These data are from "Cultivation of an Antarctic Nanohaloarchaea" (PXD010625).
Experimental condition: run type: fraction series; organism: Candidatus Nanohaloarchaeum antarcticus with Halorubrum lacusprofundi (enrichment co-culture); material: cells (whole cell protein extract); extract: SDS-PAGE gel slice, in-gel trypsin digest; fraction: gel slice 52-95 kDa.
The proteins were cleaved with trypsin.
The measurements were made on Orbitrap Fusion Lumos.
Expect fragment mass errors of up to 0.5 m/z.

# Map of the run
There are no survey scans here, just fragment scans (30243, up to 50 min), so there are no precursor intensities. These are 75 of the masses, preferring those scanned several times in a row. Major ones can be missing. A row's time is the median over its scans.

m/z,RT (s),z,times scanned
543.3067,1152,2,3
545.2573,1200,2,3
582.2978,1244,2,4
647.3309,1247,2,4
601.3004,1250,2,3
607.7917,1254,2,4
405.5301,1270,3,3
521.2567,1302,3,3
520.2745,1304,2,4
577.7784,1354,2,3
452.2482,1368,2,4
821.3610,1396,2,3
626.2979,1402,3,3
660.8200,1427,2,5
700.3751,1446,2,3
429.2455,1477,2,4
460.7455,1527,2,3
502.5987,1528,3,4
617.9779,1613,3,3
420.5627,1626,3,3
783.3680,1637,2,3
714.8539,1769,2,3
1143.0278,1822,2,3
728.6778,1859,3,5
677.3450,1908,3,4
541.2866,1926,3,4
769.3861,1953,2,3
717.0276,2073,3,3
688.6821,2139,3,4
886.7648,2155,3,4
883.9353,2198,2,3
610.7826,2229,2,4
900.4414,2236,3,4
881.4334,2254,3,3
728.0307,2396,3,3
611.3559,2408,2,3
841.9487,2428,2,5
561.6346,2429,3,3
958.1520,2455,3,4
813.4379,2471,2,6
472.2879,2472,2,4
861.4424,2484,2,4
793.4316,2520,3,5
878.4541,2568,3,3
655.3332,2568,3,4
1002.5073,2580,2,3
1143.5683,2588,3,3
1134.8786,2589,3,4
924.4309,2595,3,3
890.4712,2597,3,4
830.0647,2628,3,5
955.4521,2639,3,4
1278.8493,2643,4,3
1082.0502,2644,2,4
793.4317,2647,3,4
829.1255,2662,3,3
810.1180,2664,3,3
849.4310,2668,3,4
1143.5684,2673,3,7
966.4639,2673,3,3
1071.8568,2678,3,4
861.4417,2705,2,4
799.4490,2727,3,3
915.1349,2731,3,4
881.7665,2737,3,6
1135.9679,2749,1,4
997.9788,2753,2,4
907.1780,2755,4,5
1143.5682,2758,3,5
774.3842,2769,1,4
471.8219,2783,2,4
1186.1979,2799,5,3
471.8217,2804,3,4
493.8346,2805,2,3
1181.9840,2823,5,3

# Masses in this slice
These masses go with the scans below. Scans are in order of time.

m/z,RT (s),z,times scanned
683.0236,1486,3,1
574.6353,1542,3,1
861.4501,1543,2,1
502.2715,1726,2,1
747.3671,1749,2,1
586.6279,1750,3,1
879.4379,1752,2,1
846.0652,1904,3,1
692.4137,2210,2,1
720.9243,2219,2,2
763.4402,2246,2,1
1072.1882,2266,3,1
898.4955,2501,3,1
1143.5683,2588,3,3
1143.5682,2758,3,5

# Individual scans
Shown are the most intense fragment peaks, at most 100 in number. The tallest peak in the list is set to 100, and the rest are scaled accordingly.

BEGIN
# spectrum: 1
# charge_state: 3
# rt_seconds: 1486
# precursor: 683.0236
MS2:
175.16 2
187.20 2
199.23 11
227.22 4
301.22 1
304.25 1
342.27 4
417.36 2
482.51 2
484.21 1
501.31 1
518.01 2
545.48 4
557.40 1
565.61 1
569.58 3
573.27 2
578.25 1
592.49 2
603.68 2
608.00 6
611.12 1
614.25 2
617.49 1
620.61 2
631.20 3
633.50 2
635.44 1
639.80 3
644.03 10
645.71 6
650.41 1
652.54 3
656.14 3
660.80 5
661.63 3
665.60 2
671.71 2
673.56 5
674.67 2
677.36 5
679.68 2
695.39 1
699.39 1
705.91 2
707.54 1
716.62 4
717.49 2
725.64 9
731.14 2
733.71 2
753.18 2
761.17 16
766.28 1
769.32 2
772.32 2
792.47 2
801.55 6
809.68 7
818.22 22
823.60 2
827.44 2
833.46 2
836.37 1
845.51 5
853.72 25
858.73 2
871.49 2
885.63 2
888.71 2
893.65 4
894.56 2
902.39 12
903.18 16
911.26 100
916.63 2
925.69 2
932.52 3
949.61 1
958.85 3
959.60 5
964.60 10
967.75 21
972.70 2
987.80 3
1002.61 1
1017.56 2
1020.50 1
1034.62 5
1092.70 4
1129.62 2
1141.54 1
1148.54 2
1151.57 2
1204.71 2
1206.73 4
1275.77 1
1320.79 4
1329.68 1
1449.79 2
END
Possible identities: {"LLDANAENNKYQQKLER": "99%"}
Assignments: y15++ 911.26 | y14++ 853.72 | y13++ 818.22 | y16++ 967.75 | y12++ 761.17 | y15-H2O++ or y15-NH3++ 902.39 | a2 199.23 | y7 964.60 | y11++ 725.64 | y6 801.55 | y5 673.56 | y10 1320.79 | b3 342.27 | y9 1206.73 | b2 227.22 | y4 545.48 | y8 1092.70 | y11 1449.79 | y1 175.16 | y5 isotope 674.67

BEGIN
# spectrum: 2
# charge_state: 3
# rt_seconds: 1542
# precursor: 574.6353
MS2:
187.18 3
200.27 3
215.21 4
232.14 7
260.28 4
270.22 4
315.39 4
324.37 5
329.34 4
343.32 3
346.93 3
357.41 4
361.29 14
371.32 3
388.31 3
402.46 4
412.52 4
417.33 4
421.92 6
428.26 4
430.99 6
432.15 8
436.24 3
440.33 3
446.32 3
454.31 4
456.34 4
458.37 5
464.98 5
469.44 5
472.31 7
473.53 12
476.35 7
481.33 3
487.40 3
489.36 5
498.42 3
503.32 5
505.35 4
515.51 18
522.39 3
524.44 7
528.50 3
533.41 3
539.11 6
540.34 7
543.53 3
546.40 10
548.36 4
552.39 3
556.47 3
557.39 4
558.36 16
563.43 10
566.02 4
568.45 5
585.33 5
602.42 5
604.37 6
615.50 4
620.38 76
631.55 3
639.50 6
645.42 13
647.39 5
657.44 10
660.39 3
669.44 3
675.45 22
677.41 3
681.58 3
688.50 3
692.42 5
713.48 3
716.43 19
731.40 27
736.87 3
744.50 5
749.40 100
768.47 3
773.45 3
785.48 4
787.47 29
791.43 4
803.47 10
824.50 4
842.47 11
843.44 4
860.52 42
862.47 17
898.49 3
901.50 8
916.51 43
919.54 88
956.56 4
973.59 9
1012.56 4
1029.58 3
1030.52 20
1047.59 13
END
Possible identities: {"AKTSTSVQGLEGSDTLK": "99%"}
Assignments: y7 749.40 | y9 919.54 | y6 620.38 | b9 860.52 | y7-H2O 731.40 | b7 675.45 | y10-NH3 1030.52 | y10-H2O++ 515.51 | y8 862.47 | b6-H2O 558.36 | y3 361.29 | y10 1047.59 | b9-H2O 842.47 | b7-H2O 657.44 | y5 563.43 | b8 803.47 | y5-NH3 546.40 | b10 973.59 | y4 476.35 | b5-NH3 472.31 | b5 489.36 | y2 260.28 | b2 200.27 | y3-H2O 343.32 | b4 388.31

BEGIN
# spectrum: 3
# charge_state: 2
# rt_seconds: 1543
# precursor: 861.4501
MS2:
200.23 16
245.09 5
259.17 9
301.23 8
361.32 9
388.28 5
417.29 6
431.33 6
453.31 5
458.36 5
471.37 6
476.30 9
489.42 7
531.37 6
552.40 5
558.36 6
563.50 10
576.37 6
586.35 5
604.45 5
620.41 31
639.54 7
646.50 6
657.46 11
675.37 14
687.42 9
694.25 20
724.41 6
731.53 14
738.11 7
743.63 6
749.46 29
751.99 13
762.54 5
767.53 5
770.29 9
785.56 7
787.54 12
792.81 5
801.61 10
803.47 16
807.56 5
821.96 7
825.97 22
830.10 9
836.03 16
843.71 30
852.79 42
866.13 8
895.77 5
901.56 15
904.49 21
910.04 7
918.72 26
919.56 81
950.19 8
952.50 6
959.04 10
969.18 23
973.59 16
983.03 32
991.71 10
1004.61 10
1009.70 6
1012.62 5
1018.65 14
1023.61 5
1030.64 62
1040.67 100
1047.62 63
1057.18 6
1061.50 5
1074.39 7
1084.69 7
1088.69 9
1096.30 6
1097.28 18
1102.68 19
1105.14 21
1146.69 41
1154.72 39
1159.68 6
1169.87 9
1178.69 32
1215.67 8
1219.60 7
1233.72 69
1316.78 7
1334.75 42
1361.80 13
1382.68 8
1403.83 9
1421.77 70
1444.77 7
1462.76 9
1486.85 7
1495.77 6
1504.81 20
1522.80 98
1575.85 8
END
Same neutral mass as scan 2, at another charge and at about the same time. Recurring here: that scan's b10, y3, y4, y5, y6, y7, y9 and y10.
Possible identities: {"AKTSTSVQGLEGSDTLK": "99%"}
Assignments: y15 1522.80 | y9 919.56 | y14 1421.77 | y12 1233.72 | y10 1047.62 | precursor-H2O++ 852.79 | y13 1334.75 | y11 1146.69 | y6 620.41 | y7 749.46 | y16++ 825.97 | y15-H2O 1504.81 | b11 1102.68 | b10 973.59 | b2 200.23 | b8 803.47 | y9-H2O 901.56 | y7-H2O 731.53 | b7 675.37 | b14 1361.80 | b7-H2O 657.46 | y5 563.50 | y4 476.30 | y3 361.32 | b15 1462.76 | y14-H2O 1403.83 | b16 1575.85 | y12-H2O 1215.67 | b3 301.23 | b8-H2O 785.56 | y13-H2O 1316.78 | b15-H2O 1444.77 | b5 489.42 | b11-H2O 1084.69 | b12 1159.68 | b6 576.37 | b6-H2O 558.36 | b5-H2O 471.37 | y4-H2O 458.36 | b4 388.28

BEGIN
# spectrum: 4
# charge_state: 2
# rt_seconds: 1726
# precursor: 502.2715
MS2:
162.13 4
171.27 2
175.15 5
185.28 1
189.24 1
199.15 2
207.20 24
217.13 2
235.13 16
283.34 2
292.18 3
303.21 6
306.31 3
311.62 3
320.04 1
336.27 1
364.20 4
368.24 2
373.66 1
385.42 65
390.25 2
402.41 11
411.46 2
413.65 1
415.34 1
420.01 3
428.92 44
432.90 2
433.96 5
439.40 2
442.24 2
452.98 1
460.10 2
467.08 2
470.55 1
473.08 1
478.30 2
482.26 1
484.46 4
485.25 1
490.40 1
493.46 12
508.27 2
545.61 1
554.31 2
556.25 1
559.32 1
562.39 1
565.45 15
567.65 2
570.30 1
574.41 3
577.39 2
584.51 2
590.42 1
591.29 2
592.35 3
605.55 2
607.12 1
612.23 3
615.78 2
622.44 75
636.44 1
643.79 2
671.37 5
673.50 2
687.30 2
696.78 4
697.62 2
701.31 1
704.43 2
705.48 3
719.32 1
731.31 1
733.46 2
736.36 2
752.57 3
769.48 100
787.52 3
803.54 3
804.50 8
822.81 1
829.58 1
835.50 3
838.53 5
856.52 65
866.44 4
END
Possible identities: {"FSFGYVKR": "99%"}
Assignments: y6 769.48 | y5 622.44 | y7 856.52 | y6++ 385.42 | y7++ 428.92 | a2 207.20 | b2 235.13 | y4 565.45 | precursor-H2O++ 493.46 | y3 402.41 | y2 303.21 | y1 175.15 | y7-H2O 838.53 | b3-H2O 364.20 | y4++ 283.34 | b2-H2O 217.13

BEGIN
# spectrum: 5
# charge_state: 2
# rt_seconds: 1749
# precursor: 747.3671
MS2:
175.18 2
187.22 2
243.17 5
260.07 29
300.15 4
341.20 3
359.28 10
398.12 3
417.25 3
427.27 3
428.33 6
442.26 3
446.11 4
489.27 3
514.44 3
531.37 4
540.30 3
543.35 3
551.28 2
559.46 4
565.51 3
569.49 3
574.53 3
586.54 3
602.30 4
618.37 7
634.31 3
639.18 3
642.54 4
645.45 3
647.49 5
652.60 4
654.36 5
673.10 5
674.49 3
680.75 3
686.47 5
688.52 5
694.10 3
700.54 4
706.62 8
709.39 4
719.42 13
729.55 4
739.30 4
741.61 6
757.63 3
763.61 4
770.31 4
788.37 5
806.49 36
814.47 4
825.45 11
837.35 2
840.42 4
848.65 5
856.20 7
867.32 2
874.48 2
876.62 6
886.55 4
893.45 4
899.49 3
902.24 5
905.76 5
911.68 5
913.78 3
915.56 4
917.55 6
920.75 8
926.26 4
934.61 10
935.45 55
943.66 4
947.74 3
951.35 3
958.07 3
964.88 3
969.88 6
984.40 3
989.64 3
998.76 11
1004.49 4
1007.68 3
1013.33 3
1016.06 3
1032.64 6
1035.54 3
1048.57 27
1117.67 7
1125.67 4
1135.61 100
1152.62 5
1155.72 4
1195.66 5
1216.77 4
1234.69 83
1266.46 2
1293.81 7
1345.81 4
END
Possible identities: {"MQVSLESTSNIER": "99%"}
Assignments: y10 1135.61 | y11 1234.69 | y8 935.45 | y7 806.49 | b2 260.07 | y9 1048.57 | y6 719.42 | b3 359.28 | y10-H2O 1117.67 | y5 618.37 | y8-H2O 917.55 | b4-H2O 428.33 | b2-NH3 243.17 | b6 688.52 | y3 417.25 | b3-H2O 341.20 | y1 175.18

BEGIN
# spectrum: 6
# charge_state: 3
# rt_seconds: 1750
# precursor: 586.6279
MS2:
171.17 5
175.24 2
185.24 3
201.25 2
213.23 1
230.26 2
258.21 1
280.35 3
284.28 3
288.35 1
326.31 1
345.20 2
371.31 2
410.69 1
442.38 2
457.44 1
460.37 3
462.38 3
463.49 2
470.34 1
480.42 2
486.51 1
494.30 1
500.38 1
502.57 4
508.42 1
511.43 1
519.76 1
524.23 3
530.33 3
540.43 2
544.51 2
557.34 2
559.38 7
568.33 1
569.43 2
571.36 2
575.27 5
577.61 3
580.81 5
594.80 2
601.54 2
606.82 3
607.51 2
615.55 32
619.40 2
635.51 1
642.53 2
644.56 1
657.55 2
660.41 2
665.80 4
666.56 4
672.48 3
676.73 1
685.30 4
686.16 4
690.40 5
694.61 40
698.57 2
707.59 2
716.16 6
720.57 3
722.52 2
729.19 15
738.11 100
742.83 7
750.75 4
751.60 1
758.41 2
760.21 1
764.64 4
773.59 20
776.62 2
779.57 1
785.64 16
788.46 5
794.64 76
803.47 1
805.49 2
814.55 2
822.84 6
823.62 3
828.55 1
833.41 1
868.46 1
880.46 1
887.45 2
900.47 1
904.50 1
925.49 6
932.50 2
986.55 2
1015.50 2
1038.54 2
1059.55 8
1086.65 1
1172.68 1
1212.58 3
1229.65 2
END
Possible identities: {"GILSGTPEVVDDDRER": "99%"}
Assignments: y13++ 738.11 | y14++ 794.64 | y12++ 694.61 | y10++ 615.55 | y14-H2O++ 785.64 | y13-H2O++ 729.19 | y4 575.27 | y5 690.40 | b2 171.17 | y8++ 502.57 | y11++ 665.80 | y3 460.37 | b3 284.28 | b4 371.31 | y7-NH3 887.45

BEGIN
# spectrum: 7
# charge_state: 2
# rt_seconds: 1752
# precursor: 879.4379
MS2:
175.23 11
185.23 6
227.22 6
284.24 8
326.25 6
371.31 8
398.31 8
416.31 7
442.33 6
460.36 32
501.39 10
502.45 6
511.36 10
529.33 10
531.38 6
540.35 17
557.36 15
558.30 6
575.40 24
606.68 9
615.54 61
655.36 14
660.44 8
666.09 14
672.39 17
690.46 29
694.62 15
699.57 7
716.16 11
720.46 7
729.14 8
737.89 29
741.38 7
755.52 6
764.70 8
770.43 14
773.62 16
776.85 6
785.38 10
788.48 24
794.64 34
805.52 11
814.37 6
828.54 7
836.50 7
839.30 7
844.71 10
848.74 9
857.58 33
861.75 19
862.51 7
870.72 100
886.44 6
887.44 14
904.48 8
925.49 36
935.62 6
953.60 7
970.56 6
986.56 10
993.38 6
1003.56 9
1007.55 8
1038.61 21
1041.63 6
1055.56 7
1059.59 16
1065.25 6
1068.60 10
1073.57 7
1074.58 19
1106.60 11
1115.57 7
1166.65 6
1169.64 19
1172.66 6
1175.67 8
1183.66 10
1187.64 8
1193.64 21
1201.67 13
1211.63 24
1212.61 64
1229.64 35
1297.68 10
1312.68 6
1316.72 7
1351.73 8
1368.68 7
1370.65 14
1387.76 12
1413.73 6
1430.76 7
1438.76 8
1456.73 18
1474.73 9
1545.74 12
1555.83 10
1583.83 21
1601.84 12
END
Same neutral mass as scan 6, in a different charge state and at about the same time. The peaks in common include scan 6's y3, y4, y5, y10++, y11++, y12++, y13++ and y14++.
Possible identities: {"GILSGTPEVVDDDRER": "99%"}
Assignments: precursor-H2O++ 870.72 | y10-NH3 1212.61 | y10++ 615.54 | y10 1229.64 | y14++ 794.64 | y3 460.36 | y5 690.46 | y13++ 737.89 | y6-NH3 788.48 | y4 575.40 | y10-H2O 1211.63 | b15 1583.83 | y13-H2O 1456.73 | y5-H2O 672.39 | y12++ 694.62 | y4-H2O 557.36 | y12-NH3 1370.65 | y11++ 666.09 | y7-NH3 887.44 | y12 1387.76 | y1 175.23 | y6 805.52 | b6-H2O 511.36 | a6 501.39 | y8-NH3 986.56 | a15 1555.83 | b12 1183.66 | b11 1068.60 | b6 529.33 | y8 1003.56 | y13 1474.73 | b3 284.24 | y7 904.48 | b4 371.31 | b9-H2O 836.50 | y9-NH3 1115.57 | b10 953.60 | b12-NH3 1166.65 | y11-H2O 1312.68 | b8 755.52 | b10-H2O 935.62 | y7-H2O 886.44 | y3-H2O 442.33

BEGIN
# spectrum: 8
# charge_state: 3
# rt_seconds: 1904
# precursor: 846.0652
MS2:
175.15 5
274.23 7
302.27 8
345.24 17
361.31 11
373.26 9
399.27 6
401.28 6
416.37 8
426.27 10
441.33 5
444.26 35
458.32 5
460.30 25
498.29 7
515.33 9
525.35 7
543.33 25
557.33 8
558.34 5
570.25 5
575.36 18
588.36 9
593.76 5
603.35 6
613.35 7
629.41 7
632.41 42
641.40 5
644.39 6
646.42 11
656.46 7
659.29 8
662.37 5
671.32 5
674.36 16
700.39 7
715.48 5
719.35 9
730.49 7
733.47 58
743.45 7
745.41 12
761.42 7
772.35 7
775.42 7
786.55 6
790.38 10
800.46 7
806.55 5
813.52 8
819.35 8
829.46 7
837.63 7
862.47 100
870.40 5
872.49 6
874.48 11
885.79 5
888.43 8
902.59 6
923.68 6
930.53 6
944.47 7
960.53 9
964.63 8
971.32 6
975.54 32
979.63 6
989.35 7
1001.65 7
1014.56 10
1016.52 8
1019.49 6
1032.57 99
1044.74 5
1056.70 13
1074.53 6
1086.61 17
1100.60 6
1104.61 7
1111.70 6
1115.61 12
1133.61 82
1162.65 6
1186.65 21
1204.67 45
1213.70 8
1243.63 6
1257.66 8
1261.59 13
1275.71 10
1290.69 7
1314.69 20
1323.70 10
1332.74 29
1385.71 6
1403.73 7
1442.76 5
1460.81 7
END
Possible identities: {"VSDAAVMAESDGAGAATGIETGDVSVR": "99%"}
Assignments: y8 862.47 | y10 1032.57 | y11 1133.61 | y7 733.47 | y12 1204.67 | y6 632.41 | b5 444.26 | y9 975.54 | y14 1332.74 | y4 460.30 | b6 543.33 | y12-H2O 1186.65 | y14-H2O or b15-H2O 1314.69 | y5 575.36 | a4 345.24 | b7 674.36 | b14 1261.59 | y11-H2O or b12-H2O 1115.61 | b8 745.41 | a7 646.42 | b9 874.48 | y3 361.31 | y10-H2O 1014.56 | b5-H2O 426.27 | y13 1275.71 | b4 373.26 | a6 515.33 | y13-H2O 1257.66 | b3 302.27 | y5-H2O 557.33 | b6-H2O 525.35 | b7-H2O 656.46 | y16 1460.81 | b20++ 902.59 | y1 175.15 | y16-H2O 1442.76 | y7-H2O 715.48

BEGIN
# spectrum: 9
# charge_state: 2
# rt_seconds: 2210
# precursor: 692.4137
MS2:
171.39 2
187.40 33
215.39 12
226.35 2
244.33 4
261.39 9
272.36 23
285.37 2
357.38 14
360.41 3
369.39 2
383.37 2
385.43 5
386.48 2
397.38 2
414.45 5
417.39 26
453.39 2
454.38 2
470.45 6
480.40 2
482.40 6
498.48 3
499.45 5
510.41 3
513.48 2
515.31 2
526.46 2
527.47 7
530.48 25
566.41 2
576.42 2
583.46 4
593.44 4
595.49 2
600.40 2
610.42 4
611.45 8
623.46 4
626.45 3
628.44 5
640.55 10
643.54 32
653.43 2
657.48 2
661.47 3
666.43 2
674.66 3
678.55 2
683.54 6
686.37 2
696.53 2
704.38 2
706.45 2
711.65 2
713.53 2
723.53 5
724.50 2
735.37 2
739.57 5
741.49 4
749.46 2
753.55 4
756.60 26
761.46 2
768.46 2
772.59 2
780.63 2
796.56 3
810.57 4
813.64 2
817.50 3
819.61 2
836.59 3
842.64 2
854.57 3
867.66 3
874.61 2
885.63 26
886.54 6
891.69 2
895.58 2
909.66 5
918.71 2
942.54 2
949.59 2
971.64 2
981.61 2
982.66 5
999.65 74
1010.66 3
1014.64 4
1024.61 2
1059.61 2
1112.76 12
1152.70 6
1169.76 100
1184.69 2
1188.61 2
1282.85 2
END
Possible identities: {"TLGINEIIIGVNK": "99%"}
Assignments: y11 1169.76 | y9 999.65 | a2 187.40 | y6 643.54 | y7 756.60 | y8 885.63 | y4 417.39 | y5 530.48 | b3 272.36 | a4 357.38 | b2 215.39 | y10 1112.76 | y2 261.39 | b6-NH3 611.45 | b5-NH3 482.40 | y8 isotope 886.54 | y11-NH3 1152.70 | precursor-H2O++ 683.54 | y9-NH3 982.66 | b7-H2O 723.53 | y7-NH3 739.57 | b5 499.45 | b4 385.43 | b6 628.44 | b6-H2O 610.42 | b7 741.49 | b8-H2O 836.59 | y6-NH3 626.45 | b8 854.57 | y8-H2O 867.66 | y3 360.41 | y5-NH3 513.48 | b4 isotope 386.48

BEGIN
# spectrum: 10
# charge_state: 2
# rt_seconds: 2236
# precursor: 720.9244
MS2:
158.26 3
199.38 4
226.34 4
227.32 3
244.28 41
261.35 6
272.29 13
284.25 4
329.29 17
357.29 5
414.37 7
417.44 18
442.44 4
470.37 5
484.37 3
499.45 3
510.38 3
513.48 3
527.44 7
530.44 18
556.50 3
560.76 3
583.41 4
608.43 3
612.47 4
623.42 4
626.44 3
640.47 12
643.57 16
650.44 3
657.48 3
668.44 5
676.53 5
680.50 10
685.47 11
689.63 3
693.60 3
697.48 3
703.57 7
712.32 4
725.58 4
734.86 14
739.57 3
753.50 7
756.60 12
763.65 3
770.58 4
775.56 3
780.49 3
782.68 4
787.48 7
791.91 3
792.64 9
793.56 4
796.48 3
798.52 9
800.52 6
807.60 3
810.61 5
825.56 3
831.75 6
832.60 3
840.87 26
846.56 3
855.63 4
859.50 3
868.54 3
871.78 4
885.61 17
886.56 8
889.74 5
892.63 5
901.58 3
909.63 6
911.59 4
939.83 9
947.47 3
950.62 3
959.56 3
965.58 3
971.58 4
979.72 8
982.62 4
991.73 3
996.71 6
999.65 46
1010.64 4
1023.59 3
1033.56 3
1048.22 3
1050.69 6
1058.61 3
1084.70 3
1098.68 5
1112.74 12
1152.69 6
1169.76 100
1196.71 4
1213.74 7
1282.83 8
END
Relative to scan 9, this peptide measures about 57.02 Da heavier. Shared peaks include that scan's y4, y5, y6, y7, y8, y9, y10 and y11. Moved by the same mass: scan 9's b2 to 272.29, b3 to 329.29, b4 to 442.44, b5 to 556.50, b6 to 685.47.
Possible identities: {"[+57.0215]-TLGINEIIIGVNK": "85%"}
Assignments: y11 1169.76 | y9 999.65 | a2 244.28 | y5 530.44 | y4 417.44 | y8 885.61 | b3 329.29 | y6 643.57 | b2 272.29 | y10 1112.74 | y7 756.60 | b6 685.47 | b7 798.52 | y8 isotope 886.56 | y12 1282.83 | a4 414.37 | a9 996.71 | y2 261.35 | b6-NH3 668.44 | y9-NH3 982.62 | b8 911.59 | b4 442.44 | a7 770.58 | a6 657.48 | b5 556.50 | y7-NH3 739.57 | b7-H2O 780.49 | y6-NH3 626.44

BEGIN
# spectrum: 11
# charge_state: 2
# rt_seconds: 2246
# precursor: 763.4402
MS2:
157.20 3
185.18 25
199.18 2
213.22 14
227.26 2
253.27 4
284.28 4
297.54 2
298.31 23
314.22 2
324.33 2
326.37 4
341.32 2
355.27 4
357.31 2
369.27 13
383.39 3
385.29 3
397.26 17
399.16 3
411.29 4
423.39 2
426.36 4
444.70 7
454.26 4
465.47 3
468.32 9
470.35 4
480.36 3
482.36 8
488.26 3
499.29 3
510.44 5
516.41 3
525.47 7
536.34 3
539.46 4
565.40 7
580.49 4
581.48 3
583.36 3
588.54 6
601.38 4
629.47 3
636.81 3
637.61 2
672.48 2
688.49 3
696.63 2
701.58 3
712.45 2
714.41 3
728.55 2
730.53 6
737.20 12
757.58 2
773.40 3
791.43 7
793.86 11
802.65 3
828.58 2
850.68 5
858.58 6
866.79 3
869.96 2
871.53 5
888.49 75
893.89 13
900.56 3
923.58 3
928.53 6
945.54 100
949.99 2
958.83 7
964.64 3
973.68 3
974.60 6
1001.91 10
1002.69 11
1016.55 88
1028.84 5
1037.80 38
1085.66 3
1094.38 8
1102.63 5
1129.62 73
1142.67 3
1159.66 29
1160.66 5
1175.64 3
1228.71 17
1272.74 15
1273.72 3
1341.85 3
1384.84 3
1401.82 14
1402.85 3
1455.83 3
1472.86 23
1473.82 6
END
Possible identities: {"ALLVLAGPPEYLNR": "99%"}
Assignments: y8 945.54 | y9 1016.55 | y7 888.49 | y10 1129.62 | b2 185.18 | b3 298.31 | y11 1228.71 | b4 397.26 | a4 369.27 | a5 482.36 | y6 791.43 | y8-NH3 928.53 | b5 510.44 | y7-NH3 871.53 | y6-H2O 773.40 | y12 1341.85 | y3-NH3 385.29 | b6 581.48

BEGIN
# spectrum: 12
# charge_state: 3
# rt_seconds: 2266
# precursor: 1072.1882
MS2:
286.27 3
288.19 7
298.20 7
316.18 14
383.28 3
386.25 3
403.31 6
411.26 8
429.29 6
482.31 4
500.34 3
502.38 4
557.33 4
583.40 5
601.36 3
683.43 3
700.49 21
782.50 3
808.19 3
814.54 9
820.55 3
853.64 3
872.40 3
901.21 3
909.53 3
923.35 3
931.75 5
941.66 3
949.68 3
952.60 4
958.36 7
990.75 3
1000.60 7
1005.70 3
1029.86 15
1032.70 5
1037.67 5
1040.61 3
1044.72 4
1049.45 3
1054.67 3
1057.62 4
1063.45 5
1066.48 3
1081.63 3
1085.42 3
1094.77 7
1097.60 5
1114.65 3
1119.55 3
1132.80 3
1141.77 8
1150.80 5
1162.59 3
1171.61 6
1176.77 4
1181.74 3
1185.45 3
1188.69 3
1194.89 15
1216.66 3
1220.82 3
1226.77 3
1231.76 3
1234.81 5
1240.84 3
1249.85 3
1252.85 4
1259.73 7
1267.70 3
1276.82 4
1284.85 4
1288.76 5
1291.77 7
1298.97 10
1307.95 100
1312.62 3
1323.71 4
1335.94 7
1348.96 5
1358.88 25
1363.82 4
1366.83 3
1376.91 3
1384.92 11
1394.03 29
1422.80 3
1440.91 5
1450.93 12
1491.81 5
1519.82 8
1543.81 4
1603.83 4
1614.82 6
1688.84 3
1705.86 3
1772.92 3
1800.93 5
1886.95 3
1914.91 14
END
Possible identities: {"EWIATPESNEPVRWPMGYAWNPTVQGAK": "99%"}
Assignments: y23++ 1307.95 | y25++ 1394.03 | y7 700.49 | y18++ 1029.86 | y21++ 1194.89 | b2 316.18 | y25-H2O++ 1384.92 | y23-H2O++ 1298.97 | y8 814.54 | y14 1519.82 | b3-H2O 411.26 | b2-H2O 298.20 | y9 1000.60 | y12 1291.77 | a2 288.19 | b3 429.29 | y4 403.31 | b5-H2O 583.40 | y11 1234.81 | b13-H2O 1491.81 | y5 502.38 | b4-H2O 482.31 | y15 1705.86 | b4 500.34 | y4-NH3 386.25 | y11-H2O 1216.66 | y15++ 853.64 | y7-NH3 683.43 | y13 1422.80 | b5 601.36

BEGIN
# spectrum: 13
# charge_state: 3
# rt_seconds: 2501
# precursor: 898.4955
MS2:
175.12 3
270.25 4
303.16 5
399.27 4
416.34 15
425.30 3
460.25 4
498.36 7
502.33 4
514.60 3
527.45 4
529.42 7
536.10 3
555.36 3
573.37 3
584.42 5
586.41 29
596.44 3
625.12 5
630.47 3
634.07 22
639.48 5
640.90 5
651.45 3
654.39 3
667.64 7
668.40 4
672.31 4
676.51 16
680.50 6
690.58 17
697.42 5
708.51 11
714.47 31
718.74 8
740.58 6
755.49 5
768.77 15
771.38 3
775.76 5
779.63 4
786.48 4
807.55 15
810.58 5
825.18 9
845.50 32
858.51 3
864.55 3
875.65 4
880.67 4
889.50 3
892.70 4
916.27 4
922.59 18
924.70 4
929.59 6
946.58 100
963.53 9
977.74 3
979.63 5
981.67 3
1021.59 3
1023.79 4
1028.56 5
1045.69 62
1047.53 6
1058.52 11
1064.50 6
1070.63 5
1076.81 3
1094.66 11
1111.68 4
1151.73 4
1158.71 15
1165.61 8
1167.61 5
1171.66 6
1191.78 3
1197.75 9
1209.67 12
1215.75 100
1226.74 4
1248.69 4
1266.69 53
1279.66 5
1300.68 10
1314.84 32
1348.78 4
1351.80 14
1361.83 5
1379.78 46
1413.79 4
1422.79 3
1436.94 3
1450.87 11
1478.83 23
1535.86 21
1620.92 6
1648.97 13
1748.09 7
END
Possible identities: {"IERVPIVDGDDGLVGLVTMQGILQR": "99%"}
Assignments: y8 946.58 | y11 1215.75 | y9 1045.69 | b12 1266.69 | b13 1379.78 | y7 845.50 | y12 1314.84 | y6 714.47 | y5 586.41 | b14 1478.83 | b12++ 634.07 | b15 1535.86 | b8 922.59 | b13++ or b6-H2O 690.58 | y10 1158.71 | b15++ 768.77 | y3 416.34 | b7 807.55 | a13 1351.80 | b16 1648.97 | b11 1209.67 | b6 708.51 | a14 1450.87 | b10 1094.66 | b16++ 825.18 | y11-H2O 1197.75 | b4 498.36 | y4 529.42 | b17 1748.09 | a6 680.50 | y8-NH3 929.59 | b9 979.63 | y6-NH3 697.42 | y2 303.16 | y9-NH3 1028.56 | b12-H2O 1248.69 | y1 175.12

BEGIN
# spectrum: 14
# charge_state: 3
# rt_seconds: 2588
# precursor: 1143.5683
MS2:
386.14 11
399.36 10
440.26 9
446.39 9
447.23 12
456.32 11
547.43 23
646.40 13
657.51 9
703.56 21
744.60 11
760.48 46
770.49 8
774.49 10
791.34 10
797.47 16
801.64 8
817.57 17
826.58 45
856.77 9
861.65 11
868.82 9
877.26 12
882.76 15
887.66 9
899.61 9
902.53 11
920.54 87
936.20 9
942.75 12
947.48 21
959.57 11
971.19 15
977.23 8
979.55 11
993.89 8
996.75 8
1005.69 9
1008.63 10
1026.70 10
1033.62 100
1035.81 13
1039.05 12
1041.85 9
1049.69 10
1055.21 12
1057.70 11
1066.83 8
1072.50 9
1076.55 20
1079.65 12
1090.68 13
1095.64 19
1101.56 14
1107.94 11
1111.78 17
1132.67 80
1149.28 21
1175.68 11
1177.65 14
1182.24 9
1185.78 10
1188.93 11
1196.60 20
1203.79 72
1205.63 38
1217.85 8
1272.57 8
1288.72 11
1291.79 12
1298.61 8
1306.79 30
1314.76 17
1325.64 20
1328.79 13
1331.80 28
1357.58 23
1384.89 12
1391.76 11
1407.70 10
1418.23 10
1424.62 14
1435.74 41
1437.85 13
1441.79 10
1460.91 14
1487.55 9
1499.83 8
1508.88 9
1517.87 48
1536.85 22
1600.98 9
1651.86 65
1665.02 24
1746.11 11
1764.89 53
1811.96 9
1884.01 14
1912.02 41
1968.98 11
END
Possible identities: {"AGVVETSFREETETDLFGEQAVLC[+57.0215]GGVTSLVK": "99%"}
Assignments: y10 1033.62 | y9 920.54 | y11 1132.67 | y12 1203.79 | b15 1651.86 | b16 1764.89 | y15 1517.87 | y8 760.48 | b15++ 826.58 | b17 1912.02 | b13 1435.74 | b11 1205.63 | b12 1306.79 | y13 1331.80 | y16 1665.02 | y5 547.43 | b14 1536.85 | b21++ 1149.28 | y7 703.56 | b10 1076.55 | y13-NH3 1314.76 | y14 1460.91 | y6 646.40 | b5 456.32 | b18 1968.98 | b12-H2O 1288.72 | y9-H2O 902.53 | b19++ 1049.69 | a13 1407.70 | b27++ 1441.79 | y27++ 1487.55 | y4 446.39 | y15-H2O 1499.83

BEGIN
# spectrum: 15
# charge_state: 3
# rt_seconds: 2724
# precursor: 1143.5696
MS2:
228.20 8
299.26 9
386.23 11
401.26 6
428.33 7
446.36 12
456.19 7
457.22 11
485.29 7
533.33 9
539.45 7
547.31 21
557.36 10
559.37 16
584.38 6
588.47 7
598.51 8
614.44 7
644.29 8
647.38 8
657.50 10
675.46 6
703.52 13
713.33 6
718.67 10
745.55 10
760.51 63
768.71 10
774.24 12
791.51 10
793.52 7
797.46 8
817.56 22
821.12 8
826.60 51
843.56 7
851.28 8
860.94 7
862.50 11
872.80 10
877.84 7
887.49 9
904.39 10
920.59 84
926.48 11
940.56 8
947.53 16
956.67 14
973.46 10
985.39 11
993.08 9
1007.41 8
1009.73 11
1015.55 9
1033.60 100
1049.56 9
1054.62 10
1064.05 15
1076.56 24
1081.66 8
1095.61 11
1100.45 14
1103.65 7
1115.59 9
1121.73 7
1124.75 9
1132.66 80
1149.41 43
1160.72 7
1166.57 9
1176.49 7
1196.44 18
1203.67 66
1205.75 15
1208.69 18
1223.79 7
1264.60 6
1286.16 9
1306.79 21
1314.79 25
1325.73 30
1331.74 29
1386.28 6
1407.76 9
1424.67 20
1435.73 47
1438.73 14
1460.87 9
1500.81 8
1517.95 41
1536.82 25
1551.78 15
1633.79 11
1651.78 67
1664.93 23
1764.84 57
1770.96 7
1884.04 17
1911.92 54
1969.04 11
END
Same precursor as scan 14, but 2 min later. Shared peaks include scan 14's y9, y10, y11, y12, y13, y14, y15 and y16.
Possible identities: {"AGVVETSFREETETDLFGEQAVLC[+57.0215]GGVTSLVK": "99%"}
Assignments: y10 1033.60 | y9 920.59 | y11 1132.66 | b15 1651.78 | y12 1203.67 | y8 760.51 | b16 1764.84 | b17 1911.92 | b15++ 826.60 | b13 1435.73 | b21++ 1149.41 | y15 1517.95 | y13 1331.74 | y13-NH3 1314.79 | b14 1536.82 | b10 1076.56 | y16 1664.93 | y5 547.31 | b12 1306.79 | b9 947.53 | y28++ 1551.78 | b11 1205.75 | b17++ 956.67 | y7 703.52 | y4 446.36 | b15-H2O 1633.79 | b18 1969.04 | b18++ 985.39 | b13++ 718.67 | b6 557.36 | b8 791.51 | b19++ 1049.56 | y11-NH3 1115.59 | y14 1460.87 | y10-H2O 1015.55 | a13 1407.76 | a4 299.26 | y15-NH3 1500.81 | b3 228.20 | b7 644.29 | y21-H2O++ 1103.65 | b5 456.19

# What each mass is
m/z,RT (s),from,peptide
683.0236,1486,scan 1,LLDANAENNKYQQKLER
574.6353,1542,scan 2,AKTSTSVQGLEGSDTLK
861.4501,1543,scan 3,AKTSTSVQGLEGSDTLK
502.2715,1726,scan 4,FSFGYVKR
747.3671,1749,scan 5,MQVSLESTSNIER
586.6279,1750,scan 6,GILSGTPEVVDDDRER
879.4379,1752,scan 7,GILSGTPEVVDDDRER
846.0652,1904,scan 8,VSDAAVMAESDGAGAATGIETGDVSVR
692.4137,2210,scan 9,TLGINEIIIGVNK
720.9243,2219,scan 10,[+57.0215]-TLGINEIIIGVNK
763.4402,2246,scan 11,ALLVLAGPPEYLNR
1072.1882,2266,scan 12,EWIATPESNEPVRWPMGYAWNPTVQGAK
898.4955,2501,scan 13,IERVPIVDGDDGLVGLVTMQGILQR
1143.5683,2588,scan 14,AGVVETSFREETETDLFGEQAVLC[+57.0215]GGVTSLVK
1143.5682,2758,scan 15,AGVVETSFREETETDLFGEQAVLC[+57.0215]GGVTSLVK